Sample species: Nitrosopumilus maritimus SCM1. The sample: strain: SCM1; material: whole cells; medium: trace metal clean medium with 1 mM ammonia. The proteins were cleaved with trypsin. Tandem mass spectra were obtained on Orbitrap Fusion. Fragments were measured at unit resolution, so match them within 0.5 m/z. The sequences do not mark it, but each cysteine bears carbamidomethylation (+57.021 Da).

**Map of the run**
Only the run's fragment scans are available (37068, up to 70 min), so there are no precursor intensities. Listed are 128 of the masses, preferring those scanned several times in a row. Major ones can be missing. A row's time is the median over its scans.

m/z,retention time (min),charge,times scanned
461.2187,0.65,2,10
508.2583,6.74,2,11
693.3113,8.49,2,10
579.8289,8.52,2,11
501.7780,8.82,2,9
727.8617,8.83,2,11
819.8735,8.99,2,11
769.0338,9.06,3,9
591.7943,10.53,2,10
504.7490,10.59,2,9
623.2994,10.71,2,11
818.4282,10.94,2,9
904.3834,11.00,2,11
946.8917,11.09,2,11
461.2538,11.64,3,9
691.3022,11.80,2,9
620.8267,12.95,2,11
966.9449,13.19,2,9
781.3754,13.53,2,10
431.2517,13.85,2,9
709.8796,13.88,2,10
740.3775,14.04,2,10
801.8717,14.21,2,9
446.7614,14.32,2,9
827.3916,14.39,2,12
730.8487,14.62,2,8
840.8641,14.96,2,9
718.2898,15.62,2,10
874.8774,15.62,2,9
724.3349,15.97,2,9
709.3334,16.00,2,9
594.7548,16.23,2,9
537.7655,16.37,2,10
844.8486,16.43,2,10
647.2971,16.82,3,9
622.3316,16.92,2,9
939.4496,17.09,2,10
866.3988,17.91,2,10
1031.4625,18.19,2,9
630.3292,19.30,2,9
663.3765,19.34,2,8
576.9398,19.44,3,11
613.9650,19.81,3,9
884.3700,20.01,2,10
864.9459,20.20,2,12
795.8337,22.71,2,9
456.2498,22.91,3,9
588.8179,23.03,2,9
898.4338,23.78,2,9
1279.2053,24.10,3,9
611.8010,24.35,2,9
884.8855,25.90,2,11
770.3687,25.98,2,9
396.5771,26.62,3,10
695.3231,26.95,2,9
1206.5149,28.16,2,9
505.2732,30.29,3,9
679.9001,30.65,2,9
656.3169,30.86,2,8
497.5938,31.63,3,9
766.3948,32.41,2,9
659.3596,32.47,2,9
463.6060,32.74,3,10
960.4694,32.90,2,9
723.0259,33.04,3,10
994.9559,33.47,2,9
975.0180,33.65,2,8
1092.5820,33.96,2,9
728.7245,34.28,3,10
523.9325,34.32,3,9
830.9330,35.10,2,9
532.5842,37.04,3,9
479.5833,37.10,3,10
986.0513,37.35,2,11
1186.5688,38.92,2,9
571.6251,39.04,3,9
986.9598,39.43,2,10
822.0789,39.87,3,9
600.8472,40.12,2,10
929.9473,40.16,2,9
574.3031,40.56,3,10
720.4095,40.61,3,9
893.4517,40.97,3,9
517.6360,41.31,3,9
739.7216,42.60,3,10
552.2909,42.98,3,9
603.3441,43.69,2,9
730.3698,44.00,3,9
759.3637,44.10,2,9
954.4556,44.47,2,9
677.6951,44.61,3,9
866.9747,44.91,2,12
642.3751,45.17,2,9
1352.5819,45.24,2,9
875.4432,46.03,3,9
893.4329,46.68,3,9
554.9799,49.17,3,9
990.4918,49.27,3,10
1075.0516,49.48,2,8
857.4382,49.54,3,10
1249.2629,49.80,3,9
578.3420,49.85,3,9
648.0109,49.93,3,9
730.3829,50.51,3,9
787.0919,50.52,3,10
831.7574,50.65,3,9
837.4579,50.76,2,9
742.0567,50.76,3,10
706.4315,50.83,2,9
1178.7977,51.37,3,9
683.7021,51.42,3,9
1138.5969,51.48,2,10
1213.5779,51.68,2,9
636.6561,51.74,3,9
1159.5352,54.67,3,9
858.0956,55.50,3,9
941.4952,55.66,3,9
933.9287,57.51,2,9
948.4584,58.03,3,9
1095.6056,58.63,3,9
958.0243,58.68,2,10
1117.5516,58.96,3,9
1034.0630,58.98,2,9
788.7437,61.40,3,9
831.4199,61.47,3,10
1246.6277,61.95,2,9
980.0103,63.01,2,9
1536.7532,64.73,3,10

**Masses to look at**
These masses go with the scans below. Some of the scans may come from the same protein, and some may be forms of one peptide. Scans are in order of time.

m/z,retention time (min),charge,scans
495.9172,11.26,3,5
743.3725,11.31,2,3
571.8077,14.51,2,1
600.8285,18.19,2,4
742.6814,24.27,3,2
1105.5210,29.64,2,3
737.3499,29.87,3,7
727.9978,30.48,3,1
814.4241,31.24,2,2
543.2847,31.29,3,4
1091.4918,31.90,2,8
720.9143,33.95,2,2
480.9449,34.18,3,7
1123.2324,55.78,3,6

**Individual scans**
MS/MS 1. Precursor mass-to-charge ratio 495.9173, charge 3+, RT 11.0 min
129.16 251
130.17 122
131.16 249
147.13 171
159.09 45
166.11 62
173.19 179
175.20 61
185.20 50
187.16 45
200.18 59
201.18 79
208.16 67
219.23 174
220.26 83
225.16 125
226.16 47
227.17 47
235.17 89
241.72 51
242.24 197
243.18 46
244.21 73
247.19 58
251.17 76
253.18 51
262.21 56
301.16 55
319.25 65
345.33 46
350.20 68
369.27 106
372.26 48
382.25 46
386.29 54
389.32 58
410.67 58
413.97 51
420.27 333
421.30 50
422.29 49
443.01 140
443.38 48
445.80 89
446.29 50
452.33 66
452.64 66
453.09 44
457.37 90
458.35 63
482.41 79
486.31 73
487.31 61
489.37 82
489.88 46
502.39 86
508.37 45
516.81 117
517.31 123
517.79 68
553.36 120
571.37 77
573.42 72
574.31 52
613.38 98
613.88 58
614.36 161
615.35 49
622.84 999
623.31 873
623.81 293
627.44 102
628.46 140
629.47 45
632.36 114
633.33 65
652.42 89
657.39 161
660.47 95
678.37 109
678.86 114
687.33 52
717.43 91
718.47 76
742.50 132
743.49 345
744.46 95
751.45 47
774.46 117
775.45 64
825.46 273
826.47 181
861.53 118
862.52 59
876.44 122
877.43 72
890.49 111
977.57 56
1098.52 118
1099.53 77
What each peak is:
147.13	y1 +K
262.21	y2 +D
319.25	y3 +G
420.27	y4 +T
632.36	y6 +PD
876.44	y8 +PF
516.81	y9^2 +R
622.84	y11^2 +PD
242.24	b2 +IQ
129.16	y1-H2O
244.21	y2-H2O
301.16	y3-H2O
225.16	b2-NH3
421.30	y4 13C
877.43	y8 13C
Sequences that fit: {"IQPDRPFPDTGDK": 0.99}

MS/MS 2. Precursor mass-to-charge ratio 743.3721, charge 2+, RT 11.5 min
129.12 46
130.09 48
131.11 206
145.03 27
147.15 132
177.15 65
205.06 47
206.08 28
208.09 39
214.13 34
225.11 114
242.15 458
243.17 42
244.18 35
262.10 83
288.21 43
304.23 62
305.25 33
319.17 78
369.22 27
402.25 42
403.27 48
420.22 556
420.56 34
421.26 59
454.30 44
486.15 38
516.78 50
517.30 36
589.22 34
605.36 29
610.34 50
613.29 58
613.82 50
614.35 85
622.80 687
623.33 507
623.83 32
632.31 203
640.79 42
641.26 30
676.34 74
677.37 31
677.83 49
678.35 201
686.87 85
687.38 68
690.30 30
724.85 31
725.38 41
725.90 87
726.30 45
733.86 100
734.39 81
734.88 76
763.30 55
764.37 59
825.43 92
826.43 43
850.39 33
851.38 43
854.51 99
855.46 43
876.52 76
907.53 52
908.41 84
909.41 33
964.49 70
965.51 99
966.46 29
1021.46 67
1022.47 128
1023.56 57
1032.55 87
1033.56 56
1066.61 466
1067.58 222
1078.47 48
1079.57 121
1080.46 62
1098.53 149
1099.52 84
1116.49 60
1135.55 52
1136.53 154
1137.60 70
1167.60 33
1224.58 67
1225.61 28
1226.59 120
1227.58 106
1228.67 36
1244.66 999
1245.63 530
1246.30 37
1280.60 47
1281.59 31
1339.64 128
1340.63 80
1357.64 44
Same neutral mass as scan 1, at another charge and at about the same time. The peaks in common include scan 1's y1, y2, y3, y4, y6, y8, y9^2 and y11^2.
What each peak is:
147.15	y1 +K
262.10	y2 +D
319.17	y3 +G
420.22	y4 +T
632.31	y6 +PD
876.52	y8 +PF
1032.55	y9 +R
516.78	y9^2
1244.66	y11 +PD
622.80	y11^2
686.87	y12^2 +Q
242.15	b2 +IQ
454.30	b4 +PD
610.34	b5 +R
854.51	b7 +PF
1066.61	b9 +PD
1167.60	b10 +T
1224.58	b11 +G
1339.64	b12 +D
129.12	y1-H2O
130.09	y1-NH3
402.25	y4-H2O
403.27	y4-NH3
614.35	y6-H2O
1226.59	y11-H2O
225.11	b2-NH3
690.30	b6-NH3
214.13	a2
734.39	prec-H2O^2
855.46	b7 13C
1033.56	y9 13C
1067.58	b9 13C
1225.61	b11 13C
1245.63	y11 13C
1340.63	b12 13C
Sequences that fit: {"IQPDRPFPDTGDK": 0.99}

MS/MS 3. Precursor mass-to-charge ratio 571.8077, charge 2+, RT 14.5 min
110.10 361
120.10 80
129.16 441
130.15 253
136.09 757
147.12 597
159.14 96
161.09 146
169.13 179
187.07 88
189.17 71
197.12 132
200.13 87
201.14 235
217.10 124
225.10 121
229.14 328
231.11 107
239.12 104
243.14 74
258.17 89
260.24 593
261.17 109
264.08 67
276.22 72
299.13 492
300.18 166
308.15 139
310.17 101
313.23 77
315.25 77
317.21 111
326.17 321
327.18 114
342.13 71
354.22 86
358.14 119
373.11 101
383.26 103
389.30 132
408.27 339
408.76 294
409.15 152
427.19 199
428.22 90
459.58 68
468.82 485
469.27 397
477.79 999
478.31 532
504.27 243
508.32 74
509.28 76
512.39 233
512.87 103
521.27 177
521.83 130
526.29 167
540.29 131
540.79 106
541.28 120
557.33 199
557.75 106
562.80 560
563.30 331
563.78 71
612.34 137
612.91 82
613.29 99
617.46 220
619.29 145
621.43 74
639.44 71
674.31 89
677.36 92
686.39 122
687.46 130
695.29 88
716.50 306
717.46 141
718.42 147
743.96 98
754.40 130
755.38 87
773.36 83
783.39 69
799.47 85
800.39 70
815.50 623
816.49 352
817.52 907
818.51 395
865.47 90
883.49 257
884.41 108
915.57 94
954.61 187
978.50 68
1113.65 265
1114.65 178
What each peak is:
147.12	y1 +K
260.24	y2 +L
389.30	y3 +E
504.27	y4 +D
617.46	y5 +I
716.50	y6 +V
817.52	y7 +T
954.61	y8 +H
477.79	y8^2
189.17	b2 +TS
326.17	b3 +H
427.19	b4 +T
526.29	b5 +V
639.44	b6 +I
754.40	b7 +D
883.49	b8 +E
129.16	y1-H2O
243.14	y2-NH3
799.47	y7-H2O
308.15	b3-H2O
508.32	b5-H2O
509.28	b5-NH3
621.43	b6-H2O
865.47	b8-H2O
978.50	b9-H2O
161.09	a2
562.80	prec-H2O^2
110.10	immonium H
717.46	y6 13C
818.51	y7 13C
884.41	b8 13C
Sequences that fit: {"TSHTVIDELK": 0.99}

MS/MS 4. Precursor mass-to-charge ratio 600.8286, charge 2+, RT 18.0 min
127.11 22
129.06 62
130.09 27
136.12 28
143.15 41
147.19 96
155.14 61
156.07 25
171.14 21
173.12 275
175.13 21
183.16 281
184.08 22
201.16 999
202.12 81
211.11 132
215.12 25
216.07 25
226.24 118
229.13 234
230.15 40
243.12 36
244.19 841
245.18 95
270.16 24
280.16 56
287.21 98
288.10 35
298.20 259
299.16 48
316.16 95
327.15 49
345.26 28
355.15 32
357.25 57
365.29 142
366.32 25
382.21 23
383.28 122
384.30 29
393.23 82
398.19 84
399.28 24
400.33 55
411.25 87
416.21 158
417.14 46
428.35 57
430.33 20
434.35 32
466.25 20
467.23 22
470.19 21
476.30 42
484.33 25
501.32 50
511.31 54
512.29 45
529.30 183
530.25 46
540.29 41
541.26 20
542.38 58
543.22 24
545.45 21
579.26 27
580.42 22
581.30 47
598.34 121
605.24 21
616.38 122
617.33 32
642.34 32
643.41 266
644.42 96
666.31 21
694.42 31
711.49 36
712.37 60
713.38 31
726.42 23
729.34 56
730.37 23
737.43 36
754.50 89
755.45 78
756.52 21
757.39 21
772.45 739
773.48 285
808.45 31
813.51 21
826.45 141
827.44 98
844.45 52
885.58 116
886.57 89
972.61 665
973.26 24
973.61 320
What each peak is:
147.19	y1 +K
244.19	y2 +P
357.25	y3 +I
428.35	y4 +A
542.38	y5 +N
643.41	y6 +T
772.45	y7 +E
885.58	y8 +I
972.61	y9 +S
229.13	b2 +EV
316.16	b3 +S
844.45	b8
226.24	y2-H2O
754.50	y7-H2O
211.11	b2-H2O
298.20	b3-H2O
411.25	b4-H2O
540.29	b5-H2O
826.45	b8-H2O
201.16	a2
543.22	y5 13C
644.42	y6 13C
Sequences that fit: {"EVSIETNAIPK": 0.99}

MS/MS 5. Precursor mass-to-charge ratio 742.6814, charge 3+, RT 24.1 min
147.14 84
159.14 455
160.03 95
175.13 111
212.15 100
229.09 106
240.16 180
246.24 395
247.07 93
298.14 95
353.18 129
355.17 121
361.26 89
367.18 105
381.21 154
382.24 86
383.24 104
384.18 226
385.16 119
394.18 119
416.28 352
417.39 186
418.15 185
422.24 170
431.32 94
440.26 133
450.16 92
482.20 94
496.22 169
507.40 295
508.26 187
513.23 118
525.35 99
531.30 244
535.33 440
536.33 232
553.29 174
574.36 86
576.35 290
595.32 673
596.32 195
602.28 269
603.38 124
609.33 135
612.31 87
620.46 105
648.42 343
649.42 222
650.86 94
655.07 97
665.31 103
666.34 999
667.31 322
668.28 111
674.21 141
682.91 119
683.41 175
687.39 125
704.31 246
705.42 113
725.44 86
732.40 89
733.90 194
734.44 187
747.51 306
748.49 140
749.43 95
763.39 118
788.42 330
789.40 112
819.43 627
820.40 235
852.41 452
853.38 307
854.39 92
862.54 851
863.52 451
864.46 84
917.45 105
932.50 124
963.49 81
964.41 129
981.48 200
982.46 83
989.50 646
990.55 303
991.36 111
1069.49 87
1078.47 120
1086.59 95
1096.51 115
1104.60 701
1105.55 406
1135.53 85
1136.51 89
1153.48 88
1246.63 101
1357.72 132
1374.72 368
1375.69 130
What each peak is:
175.13	y1 +R
246.24	y2 +A
361.26	y3 +D
508.26	y4 +M(ox)
595.32	y5 +S
298.14	y5^2
666.34	y6 +A
852.41	y7 +W
981.48	y8 +E
1096.51	y9 +D
1153.48	y10 +G
682.91	y12^2 +PN
422.24	b4
535.33	b5 +I
648.42	b6 +I
747.51	b7 +V
862.54	b8 +D
1374.72	b13
963.49	y8-H2O
964.41	y8-NH3
1078.47	y9-H2O
1136.51	y10-NH3
620.46	a6
159.14	immonium W
596.32	y5 13C
667.31	y6 13C
748.49	b7 13C
853.38	y7 13C
863.52	b8 13C
982.46	y8 13C
1375.69	b13 13C
Sequences that fit: {"IGNHIIVDPNGDEWASM(ox)DAR": 0.99}

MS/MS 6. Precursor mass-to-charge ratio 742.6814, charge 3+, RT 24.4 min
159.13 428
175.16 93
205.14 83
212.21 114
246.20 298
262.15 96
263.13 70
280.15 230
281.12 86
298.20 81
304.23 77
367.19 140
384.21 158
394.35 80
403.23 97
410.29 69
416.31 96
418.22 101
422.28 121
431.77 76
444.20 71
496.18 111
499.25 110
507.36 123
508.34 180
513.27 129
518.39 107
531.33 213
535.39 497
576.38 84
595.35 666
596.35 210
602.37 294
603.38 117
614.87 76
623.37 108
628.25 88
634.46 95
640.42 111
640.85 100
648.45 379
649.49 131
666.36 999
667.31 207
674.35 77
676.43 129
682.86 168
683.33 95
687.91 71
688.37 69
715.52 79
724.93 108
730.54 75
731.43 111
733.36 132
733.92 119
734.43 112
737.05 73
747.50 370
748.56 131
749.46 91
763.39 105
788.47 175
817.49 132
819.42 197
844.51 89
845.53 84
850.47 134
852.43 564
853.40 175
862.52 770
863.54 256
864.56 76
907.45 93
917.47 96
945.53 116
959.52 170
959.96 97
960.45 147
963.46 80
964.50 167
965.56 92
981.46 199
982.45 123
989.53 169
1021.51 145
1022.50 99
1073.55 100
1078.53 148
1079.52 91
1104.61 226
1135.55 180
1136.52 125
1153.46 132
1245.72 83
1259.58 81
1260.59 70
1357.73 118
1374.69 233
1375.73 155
Same precursor as scan 5 and at about the same time. Shared peaks include that scan's y4, y5, y5^2, y6, y7, y8, y10 and y12^2.
What each peak is:
175.16	y1 +R
246.20	y2 +A
508.34	y4 +M(ox)D
595.35	y5 +S
298.20	y5^2
666.36	y6 +A
852.43	y7 +W
981.46	y8 +E
1153.46	y10 +GD
634.46	y11^2 +N
682.86	y12^2 +P
422.28	b4
535.39	b5 +I
648.45	b6 +I
747.50	b7 +V
862.52	b8 +D
431.77	b8^2
959.52	b9 +P
1073.55	b10 +N
1245.72	b12 +GD
623.37	b12^2
1374.69	b13 +E
687.91	b13^2
963.46	y8-H2O
1078.53	y9-H2O
730.54	b7-NH3
844.51	b8-H2O
507.36	a5
737.05	prec-H2O^3
159.13	immonium W
596.35	y5 13C
649.49	b6 13C
667.31	y6 13C
748.56	b7 13C
853.40	y7 13C
863.54	b8 13C
982.45	y8 13C
1079.52	y9-H2O 13C
1375.73	b13 13C
Sequences that fit: {"IGNHIIVDPNGDEWASM(ox)DAR": 0.99}

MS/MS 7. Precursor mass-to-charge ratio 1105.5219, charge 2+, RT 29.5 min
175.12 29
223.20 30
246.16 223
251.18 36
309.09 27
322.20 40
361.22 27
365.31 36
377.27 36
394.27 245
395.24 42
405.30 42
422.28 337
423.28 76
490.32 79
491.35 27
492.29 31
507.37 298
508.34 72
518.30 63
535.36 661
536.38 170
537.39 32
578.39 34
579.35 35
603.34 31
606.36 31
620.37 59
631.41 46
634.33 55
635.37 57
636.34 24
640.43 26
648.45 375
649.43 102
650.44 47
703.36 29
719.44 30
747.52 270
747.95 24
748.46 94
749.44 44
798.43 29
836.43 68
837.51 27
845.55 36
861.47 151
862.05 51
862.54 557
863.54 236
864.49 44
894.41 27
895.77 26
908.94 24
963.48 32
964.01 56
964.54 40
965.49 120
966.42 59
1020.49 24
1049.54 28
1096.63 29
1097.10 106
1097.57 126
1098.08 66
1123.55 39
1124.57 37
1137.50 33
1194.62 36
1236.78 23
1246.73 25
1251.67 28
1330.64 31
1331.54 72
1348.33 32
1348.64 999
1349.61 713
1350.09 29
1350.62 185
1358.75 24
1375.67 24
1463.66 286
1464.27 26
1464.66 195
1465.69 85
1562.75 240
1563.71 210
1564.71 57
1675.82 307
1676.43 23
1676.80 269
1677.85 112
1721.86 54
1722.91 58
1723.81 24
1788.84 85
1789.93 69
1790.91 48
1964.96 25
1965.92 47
Compared with scan 5, this peptide measures about 15.99 Da lighter. Recurring here: scan 5's b4, b5, b6, b7, b8, y1, y2 and y3. Shifted by that mass: scan 5's y4 to 492.29, y5 to 579.35, y7 to 836.43, y8 to 965.49, y10 to 1137.50.
What each peak is:
175.12	y1 +R
246.16	y2 +A
361.22	y3 +D
492.29	y4 +M
579.35	y5 +S
836.43	y7 +WA
965.49	y8 +E
1137.50	y10 +GD
1251.67	y11 +N
1348.64	y12 +P
1463.66	y13 +D
1562.75	y14 +V
1675.82	y15 +I
1788.84	y16 +I
963.48	y17^2 +H
1020.49	y18^2 +N
422.28	b4
535.36	b5 +I
648.45	b6 +I
747.52	b7 +V
862.54	b8 +D
1964.96	b18
1330.64	y12-H2O
1331.54	y12-NH3
405.30	b4-NH3
518.30	b5-NH3
631.41	b6-NH3
845.55	b8-NH3
394.27	a4
507.37	a5
620.37	a6
719.44	a7
1096.63	prec-H2O^2
423.28	b4 13C
536.38	b5 13C
649.43	b6 13C
837.51	y7 13C
863.54	b8 13C
966.42	y8 13C
1349.61	y12 13C
1563.71	y14 13C
1789.93	y16 13C
Sequences that fit: {"IGNHIIVDPNGDEWASMDAR": 0.99}

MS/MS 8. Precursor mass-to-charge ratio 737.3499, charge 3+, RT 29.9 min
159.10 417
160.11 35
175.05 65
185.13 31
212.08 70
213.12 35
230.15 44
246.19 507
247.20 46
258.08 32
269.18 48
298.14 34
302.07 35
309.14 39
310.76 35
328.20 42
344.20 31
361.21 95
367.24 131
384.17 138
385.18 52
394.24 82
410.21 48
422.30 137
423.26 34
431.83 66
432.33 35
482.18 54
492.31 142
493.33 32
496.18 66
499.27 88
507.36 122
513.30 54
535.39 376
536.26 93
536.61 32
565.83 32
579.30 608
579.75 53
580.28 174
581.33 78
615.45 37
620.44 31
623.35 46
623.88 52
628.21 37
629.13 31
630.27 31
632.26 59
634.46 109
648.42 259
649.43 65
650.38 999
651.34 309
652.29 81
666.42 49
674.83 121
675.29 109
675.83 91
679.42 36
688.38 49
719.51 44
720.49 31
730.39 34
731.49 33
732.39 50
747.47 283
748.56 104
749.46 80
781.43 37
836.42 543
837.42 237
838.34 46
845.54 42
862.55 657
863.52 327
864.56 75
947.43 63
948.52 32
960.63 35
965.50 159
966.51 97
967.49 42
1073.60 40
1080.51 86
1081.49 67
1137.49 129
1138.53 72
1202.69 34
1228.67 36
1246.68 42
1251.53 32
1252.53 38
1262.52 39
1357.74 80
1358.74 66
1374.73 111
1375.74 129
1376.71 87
Same neutral mass as scan 7, in a different charge state and at about the same time. Recurring here: scan 7's y2, y3, y4, y5, y7, y8, y10 and y11.
What each peak is:
246.19	y2 +AR
361.21	y3 +D
492.31	y4 +M
579.30	y5 +S
650.38	y6 +A
836.42	y7 +W
965.50	y8 +E
1080.51	y9 +D
1137.49	y10 +G
1251.53	y11 +N
674.83	y12^2 +P
732.39	y13^2 +D
422.30	b4
535.39	b5 +I
648.42	b6 +I
747.47	b7 +V
862.55	b8 +D
431.83	b8^2
1073.60	b10 +PN
565.83	b11^2 +G
623.35	b12^2 +D
1374.73	b13 +E
344.20	y3-NH3
947.43	y8-H2O
845.54	b8-NH3
1228.67	b12-NH3
1357.74	b13-NH3
394.24	a4
507.36	a5
159.10	immonium W
423.26	b4 13C
493.33	y4 13C
536.26	b5 13C
649.43	b6 13C
651.34	y6 13C
748.56	b7 13C
837.42	y7 13C
863.52	b8 13C
966.51	y8 13C
1081.49	y9 13C
1138.53	y10 13C
1358.74	b13-NH3 13C
Sequences that fit: {"IGNHIIVDPNGDEWASMDAR": 0.99}

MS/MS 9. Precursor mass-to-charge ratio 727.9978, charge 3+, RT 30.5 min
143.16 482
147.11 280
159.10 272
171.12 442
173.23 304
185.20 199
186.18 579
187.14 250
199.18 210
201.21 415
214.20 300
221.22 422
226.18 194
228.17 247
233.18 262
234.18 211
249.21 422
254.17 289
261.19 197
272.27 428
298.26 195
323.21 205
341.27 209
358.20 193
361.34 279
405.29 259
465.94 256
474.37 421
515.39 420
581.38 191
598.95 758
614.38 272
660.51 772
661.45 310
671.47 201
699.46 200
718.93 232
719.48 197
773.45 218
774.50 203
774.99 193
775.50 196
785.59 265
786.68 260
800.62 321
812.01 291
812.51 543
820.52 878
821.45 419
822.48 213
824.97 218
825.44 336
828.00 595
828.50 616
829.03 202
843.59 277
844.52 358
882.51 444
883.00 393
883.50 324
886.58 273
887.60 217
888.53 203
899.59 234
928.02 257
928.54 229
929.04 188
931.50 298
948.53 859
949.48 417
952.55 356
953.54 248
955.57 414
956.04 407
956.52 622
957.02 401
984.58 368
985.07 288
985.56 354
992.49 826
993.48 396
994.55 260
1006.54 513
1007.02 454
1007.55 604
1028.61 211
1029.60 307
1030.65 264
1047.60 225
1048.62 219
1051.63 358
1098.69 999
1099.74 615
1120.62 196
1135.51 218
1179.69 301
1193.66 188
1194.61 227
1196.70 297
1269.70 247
What each peak is:
361.34	y3 +SVR
474.37	y4 +I
660.51	y6 +GE
820.52	y7 +C
948.53	y8 +Q
1047.60	y9 +V
1135.51	b11
931.50	y8-NH3
661.45	y6 13C
821.45	y7 13C
949.48	y8 13C
Sequences that fit: {"GGDDGFTQDEIVQCGEISVR": 0.90}

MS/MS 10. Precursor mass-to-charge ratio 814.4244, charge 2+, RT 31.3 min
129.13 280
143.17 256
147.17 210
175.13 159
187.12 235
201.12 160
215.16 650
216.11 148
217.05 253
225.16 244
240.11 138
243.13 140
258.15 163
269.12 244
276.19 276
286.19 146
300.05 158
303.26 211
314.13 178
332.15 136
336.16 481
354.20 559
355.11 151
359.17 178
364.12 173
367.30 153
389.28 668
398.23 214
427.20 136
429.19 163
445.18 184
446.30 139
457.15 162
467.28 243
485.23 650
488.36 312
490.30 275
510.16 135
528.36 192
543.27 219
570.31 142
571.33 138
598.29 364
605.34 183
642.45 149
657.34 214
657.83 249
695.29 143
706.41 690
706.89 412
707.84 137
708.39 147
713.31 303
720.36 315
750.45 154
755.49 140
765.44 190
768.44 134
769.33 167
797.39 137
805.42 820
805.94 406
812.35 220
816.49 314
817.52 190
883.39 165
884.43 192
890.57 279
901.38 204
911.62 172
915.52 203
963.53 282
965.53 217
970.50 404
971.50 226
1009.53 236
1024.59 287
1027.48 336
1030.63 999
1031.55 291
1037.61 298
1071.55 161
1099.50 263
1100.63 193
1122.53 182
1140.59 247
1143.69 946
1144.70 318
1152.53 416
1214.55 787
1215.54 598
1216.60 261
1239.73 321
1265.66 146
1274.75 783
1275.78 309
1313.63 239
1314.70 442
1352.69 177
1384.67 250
What each peak is:
147.17	y1 +K
276.19	y2 +E
389.28	y3 +I
488.36	y4 +V
816.49	y7 +SQL
915.52	y8 +V
1030.63	y9 +D
1143.69	y10 +I
1274.75	y11 +M
706.41	y12^2 +H
217.05	b2 +ES
354.20	b3 +H
485.23	b4 +M
598.29	b5 +I
713.31	b6 +D
812.35	b7 +V
1027.48	b9 +SQ
1140.59	b10 +L
1239.73	b11 +V
1352.69	b12 +I
129.13	y1-H2O
258.15	y2-H2O
336.16	b3-H2O
467.28	b4-H2O
695.29	b6-H2O
1009.53	b9-H2O
1122.53	b10-H2O
457.15	a4
570.31	a5
805.42	prec-H2O^2
355.11	b3 13C
817.52	y7 13C
1031.55	y9 13C
1144.70	y10 13C
1275.78	y11 13C
Sequences that fit: {"ESHMIDVSQLVIEK": 0.99}

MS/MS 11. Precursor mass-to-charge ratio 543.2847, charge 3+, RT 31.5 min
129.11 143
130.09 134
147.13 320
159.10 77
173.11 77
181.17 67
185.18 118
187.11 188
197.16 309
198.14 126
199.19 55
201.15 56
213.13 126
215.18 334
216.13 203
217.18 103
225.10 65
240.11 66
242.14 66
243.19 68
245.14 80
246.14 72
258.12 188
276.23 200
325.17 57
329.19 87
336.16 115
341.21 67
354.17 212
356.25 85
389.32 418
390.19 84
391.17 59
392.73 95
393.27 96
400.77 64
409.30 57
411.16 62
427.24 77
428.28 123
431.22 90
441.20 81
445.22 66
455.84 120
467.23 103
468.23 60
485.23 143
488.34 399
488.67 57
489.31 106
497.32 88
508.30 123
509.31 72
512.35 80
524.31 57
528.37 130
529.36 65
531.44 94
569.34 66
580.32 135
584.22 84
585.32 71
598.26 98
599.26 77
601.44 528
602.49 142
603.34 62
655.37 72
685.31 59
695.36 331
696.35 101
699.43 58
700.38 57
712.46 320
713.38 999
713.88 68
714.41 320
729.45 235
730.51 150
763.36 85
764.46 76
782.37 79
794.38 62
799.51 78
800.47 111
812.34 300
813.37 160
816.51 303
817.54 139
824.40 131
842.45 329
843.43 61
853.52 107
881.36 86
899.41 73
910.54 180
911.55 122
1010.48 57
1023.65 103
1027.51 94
The same neutral mass as scan 10, at another charge and at about the same time. Shared peaks include scan 10's b6, b7, b9, y1, y2, y3, y4 and y7.
What each peak is:
147.13	y1 +K
276.23	y2 +E
389.32	y3 +I
488.34	y4 +V
601.44	y5 +L
729.45	y6 +Q
816.51	y7 +S
354.17	b3 +ESH
485.23	b4 +M
243.19	b4^2
598.26	b5 +I
713.38	b6 +D
812.34	b7 +V
899.41	b8 +S
1027.51	b9 +Q
129.11	y1-H2O
712.46	y6-NH3
799.51	y7-NH3
336.16	b3-H2O
467.23	b4-H2O
580.32	b5-H2O
695.36	b6-H2O
794.38	b7-H2O
441.20	b8-H2O^2
1010.48	b9-NH3
685.31	a6
390.19	y3 13C
602.49	y5 13C
696.35	b6-H2O 13C
813.37	b7 13C
817.54	y7 13C
Sequences that fit: {"ESHMIDVSQLVIEK": 0.99}

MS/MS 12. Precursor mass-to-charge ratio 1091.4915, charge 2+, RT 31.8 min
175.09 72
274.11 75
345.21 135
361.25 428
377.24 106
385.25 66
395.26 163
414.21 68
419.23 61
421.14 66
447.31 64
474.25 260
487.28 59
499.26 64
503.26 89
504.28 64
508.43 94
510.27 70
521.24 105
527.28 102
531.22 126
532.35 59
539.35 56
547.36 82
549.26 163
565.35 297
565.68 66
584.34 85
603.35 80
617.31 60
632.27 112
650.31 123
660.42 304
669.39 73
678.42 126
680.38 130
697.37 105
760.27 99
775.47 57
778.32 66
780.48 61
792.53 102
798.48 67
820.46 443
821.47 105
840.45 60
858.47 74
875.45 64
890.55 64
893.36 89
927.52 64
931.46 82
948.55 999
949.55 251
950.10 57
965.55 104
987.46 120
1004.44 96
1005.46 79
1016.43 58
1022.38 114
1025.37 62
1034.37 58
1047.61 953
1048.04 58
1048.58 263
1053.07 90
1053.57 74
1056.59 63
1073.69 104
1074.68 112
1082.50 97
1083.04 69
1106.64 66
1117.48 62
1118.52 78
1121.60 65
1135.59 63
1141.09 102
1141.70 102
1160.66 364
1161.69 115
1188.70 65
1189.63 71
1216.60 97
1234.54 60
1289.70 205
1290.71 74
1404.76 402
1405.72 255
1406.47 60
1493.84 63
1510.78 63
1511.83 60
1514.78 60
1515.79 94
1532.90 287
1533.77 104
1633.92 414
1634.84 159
Same neutral mass as scan 9, in a different charge state. The peaks in common include scan 9's b11, y3, y4, y6, y7, y8 and y9.
What each peak is:
175.09	y1 +R
274.11	y2 +V
361.25	y3 +S
474.25	y4 +I
603.35	y5 +E
660.42	y6 +G
820.46	y7 +C
948.55	y8 +Q
1047.61	y9 +V
1160.66	y10 +I
1289.70	y11 +E
1404.76	y12 +D
1532.90	y13 +Q
1633.92	y14 +T
345.21	b4
549.26	b6 +GF
650.31	b7 +T
778.32	b8 +Q
893.36	b9 +D
1022.38	b10 +E
1135.59	b11 +I
1234.54	b12 +V
931.46	y8-NH3
1514.78	y13-H2O
1515.79	y13-NH3
531.22	b6-H2O
632.27	b7-H2O
760.27	b8-H2O
875.45	b9-H2O
1004.44	b10-H2O
1117.48	b11-H2O
1118.52	b11-NH3
1216.60	b12-H2O
521.24	a6
1082.50	prec-H2O^2
532.35	b6-H2O 13C
821.47	y7 13C
949.55	y8 13C
1161.69	y10 13C
1290.71	y11 13C
1405.72	y12 13C
1533.77	y13 13C
1634.84	y14 13C
Sequences that fit: {"GGDDGFTQDEIVQCGEISVR": 0.99}

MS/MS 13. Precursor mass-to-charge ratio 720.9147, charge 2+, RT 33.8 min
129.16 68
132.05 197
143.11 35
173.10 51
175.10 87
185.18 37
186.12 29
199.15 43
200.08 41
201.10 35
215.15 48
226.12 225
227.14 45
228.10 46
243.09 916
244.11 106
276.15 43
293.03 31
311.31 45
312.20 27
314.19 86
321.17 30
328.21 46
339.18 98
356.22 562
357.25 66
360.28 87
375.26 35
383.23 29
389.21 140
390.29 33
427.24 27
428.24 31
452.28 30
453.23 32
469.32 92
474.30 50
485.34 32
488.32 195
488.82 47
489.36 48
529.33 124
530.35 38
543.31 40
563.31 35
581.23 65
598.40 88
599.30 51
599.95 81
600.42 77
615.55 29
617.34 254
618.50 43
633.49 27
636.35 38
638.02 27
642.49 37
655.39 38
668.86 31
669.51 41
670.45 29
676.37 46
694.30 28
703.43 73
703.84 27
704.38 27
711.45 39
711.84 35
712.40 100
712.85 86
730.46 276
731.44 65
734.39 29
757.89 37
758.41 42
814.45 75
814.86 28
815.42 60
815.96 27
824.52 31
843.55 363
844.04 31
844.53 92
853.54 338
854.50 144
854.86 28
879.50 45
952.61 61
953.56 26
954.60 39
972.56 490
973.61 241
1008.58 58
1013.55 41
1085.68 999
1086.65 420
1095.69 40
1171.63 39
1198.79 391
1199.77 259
What each peak is:
175.10	y1 +R
360.28	y3 +GK
488.32	y4 +Q
617.34	y5 +E
730.46	y6 +L
843.55	y7 +L
972.56	y8 +E
1085.68	y9 +L
1198.79	y10 +I
599.95	y10^2
243.09	b2 +NQ
356.22	b3 +I
469.32	b4 +L
598.40	b5 +E
711.45	b6 +L
824.52	b7 +L
953.56	b8 +E
954.60	y8-H2O
226.12	b2-NH3
339.18	b3-NH3
452.28	b4-NH3
581.23	b5-NH3
215.15	a2
328.21	a3
357.25	b3 13C
618.50	y5 13C
731.44	y6 13C
973.61	y8 13C
1086.65	y9 13C
1199.77	y10 13C
Sequences that fit: {"NQILELLEQGKR": 0.99}

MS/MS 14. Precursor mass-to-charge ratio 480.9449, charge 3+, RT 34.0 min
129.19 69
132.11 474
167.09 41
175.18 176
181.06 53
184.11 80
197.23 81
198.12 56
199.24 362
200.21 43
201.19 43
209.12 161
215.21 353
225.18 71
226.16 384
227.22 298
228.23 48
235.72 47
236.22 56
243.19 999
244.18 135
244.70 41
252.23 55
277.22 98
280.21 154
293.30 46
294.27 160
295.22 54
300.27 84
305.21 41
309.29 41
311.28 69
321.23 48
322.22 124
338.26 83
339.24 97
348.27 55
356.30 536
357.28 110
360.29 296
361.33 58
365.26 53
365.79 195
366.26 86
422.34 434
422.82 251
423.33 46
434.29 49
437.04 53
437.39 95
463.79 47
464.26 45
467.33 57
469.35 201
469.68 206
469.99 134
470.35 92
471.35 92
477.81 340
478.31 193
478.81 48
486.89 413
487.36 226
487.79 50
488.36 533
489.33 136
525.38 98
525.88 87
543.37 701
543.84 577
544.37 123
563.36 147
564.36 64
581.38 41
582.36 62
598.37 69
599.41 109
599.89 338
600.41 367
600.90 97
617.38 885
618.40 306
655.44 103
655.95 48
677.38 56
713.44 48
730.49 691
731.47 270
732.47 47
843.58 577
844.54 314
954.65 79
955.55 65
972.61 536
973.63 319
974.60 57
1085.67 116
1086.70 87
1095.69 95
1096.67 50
The same neutral mass as scan 13, at another charge and at about the same time. Recurring here: that scan's y3, y4, y5, y6, y7, y8, y9 and y10^2.
What each peak is:
175.18	y1 +R
360.29	y3 +GK
488.36	y4 +Q
244.70	y4^2
617.38	y5 +E
309.29	y5^2
730.49	y6 +L
365.79	y6^2
843.58	y7 +L
422.34	y7^2
972.61	y8 +E
486.89	y8^2
1085.67	y9 +L
543.37	y9^2
599.89	y10^2 +I
243.19	b2 +NQ
469.35	b4 +IL
598.37	b5 +E
471.35	y4-NH3
599.41	y5-H2O
713.44	y6-NH3
225.18	b2-H2O
226.16	b2-NH3
338.26	b3-H2O
339.24	b3-NH3
581.38	b5-NH3
215.21	a2
356.30	b6^2 or b3
361.33	y3 13C
489.33	y4 13C
618.40	y5 13C
731.47	y6 13C
844.54	y7 13C
973.63	y8 13C
1086.70	y9 13C
Sequences that fit: {"NQILELLEQGKR": 0.99}

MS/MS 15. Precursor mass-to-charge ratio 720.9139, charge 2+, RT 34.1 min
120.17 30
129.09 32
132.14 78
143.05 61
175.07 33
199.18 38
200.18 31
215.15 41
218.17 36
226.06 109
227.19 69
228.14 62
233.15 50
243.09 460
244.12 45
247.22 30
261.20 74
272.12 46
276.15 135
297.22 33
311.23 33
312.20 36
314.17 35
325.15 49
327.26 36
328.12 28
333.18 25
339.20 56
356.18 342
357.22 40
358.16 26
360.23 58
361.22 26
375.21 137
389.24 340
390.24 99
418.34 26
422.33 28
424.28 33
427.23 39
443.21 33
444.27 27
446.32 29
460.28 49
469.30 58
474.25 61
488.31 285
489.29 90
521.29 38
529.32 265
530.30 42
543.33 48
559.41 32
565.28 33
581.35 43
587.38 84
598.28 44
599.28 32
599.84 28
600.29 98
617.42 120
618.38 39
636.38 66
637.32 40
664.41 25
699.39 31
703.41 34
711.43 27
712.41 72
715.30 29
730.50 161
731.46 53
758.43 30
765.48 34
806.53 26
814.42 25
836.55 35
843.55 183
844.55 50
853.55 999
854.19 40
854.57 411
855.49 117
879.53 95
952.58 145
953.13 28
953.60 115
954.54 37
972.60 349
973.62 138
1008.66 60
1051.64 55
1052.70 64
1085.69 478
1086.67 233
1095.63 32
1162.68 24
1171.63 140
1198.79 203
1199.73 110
The same neutral mass as scan 14, in a different charge state and at about the same time. The peaks in common include that scan's y1, y3, y4, y5, y6, y7, y8 and y9.
What each peak is:
175.07	y1 +R
360.23	y3 +GK
488.31	y4 +Q
617.42	y5 +E
730.50	y6 +L
843.55	y7 +L
972.60	y8 +E
1085.69	y9 +L
1198.79	y10 +I
243.09	b2 +NQ
356.18	b3 +I
469.30	b4 +L
598.28	b5 +E
711.43	b6 +L
953.60	b8 +LE
226.06	b2-NH3
339.20	b3-NH3
581.35	b5-NH3
806.53	b7-H2O
215.15	a2
600.29	y5-NH3 or y10^2
357.22	b3 13C
489.29	y4 13C
618.38	y5 13C
731.46	y6 13C
844.55	y7 13C
973.62	y8 13C
1086.67	y9 13C
1199.73	y10 13C
Sequences that fit: {"NQILELLEQGKR": 0.99}

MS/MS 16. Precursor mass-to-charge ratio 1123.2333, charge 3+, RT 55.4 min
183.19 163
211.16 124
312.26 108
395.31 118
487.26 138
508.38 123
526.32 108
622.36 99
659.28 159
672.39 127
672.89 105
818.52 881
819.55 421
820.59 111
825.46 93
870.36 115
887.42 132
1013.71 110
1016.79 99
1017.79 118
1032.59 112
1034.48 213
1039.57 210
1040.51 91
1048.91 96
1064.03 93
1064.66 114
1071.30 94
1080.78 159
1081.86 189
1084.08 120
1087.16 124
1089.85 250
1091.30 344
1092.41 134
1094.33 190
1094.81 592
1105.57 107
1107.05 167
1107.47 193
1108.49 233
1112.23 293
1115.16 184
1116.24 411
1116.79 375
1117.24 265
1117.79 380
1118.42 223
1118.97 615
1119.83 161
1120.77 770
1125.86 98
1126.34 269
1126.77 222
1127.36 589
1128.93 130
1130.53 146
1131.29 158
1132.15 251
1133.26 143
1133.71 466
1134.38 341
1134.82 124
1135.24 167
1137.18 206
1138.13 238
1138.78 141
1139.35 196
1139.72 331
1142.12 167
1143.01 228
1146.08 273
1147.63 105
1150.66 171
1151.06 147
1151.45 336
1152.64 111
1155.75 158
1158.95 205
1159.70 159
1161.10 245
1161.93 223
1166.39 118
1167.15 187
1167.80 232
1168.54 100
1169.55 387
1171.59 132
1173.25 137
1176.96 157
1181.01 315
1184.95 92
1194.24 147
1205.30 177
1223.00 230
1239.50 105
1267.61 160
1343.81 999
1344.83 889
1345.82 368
What each peak is:
622.36	y6
818.52	y8 +PV
1032.59	y10 +TI
1133.71	y11 +T
1343.81	y13 +PI
487.26	b3 +WNW
887.42	b7
1267.61	b11
870.36	b7-NH3
1150.66	b10-H2O
1168.54	b10 or b21^2
819.55	y8 13C
1344.83	y13 13C
Sequences that fit: {"WNWVDDAPALVEGEEVDVPITTIPVSVTMGK": 0.90}

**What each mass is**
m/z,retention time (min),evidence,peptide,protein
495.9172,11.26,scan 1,IQPDRPFPDTGDK,rrp42
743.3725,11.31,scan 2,IQPDRPFPDTGDK,rrp42
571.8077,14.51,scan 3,TSHTVIDELK,rrp42
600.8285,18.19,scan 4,EVSIETNAIPK,rrp42
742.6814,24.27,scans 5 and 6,IGNHIIVDPNGDEWASM(ox)DAR,rrp42
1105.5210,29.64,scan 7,IGNHIIVDPNGDEWASMDAR,rrp42
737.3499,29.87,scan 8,IGNHIIVDPNGDEWASMDAR,rrp42
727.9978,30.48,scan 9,GGDDGFTQDEIVQCGEISVR,rrp42
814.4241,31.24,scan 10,ESHMIDVSQLVIEK,rrp42
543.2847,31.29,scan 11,ESHMIDVSQLVIEK,rrp42
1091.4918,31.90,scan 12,GGDDGFTQDEIVQCGEISVR,rrp42
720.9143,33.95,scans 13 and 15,NQILELLEQGKR,rrp42
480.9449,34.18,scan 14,NQILELLEQGKR,rrp42
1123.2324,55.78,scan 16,WNWVDDAPALVEGEEVDVPITTIPVSVTMGK,rrp42

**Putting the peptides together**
- Scans 1, 2, 3, 4, 5, 6, 7, 8, 9, 10, 11, 12, 13, 14, 15 and 16: 8 peptides of Exosome complex component Rrp42 (rrp42, A9A5D0). These scans cover residues 2-11, 13-24, 35-45, 65-77, 116-129, 169-219 and 236-255 of its 272 residues.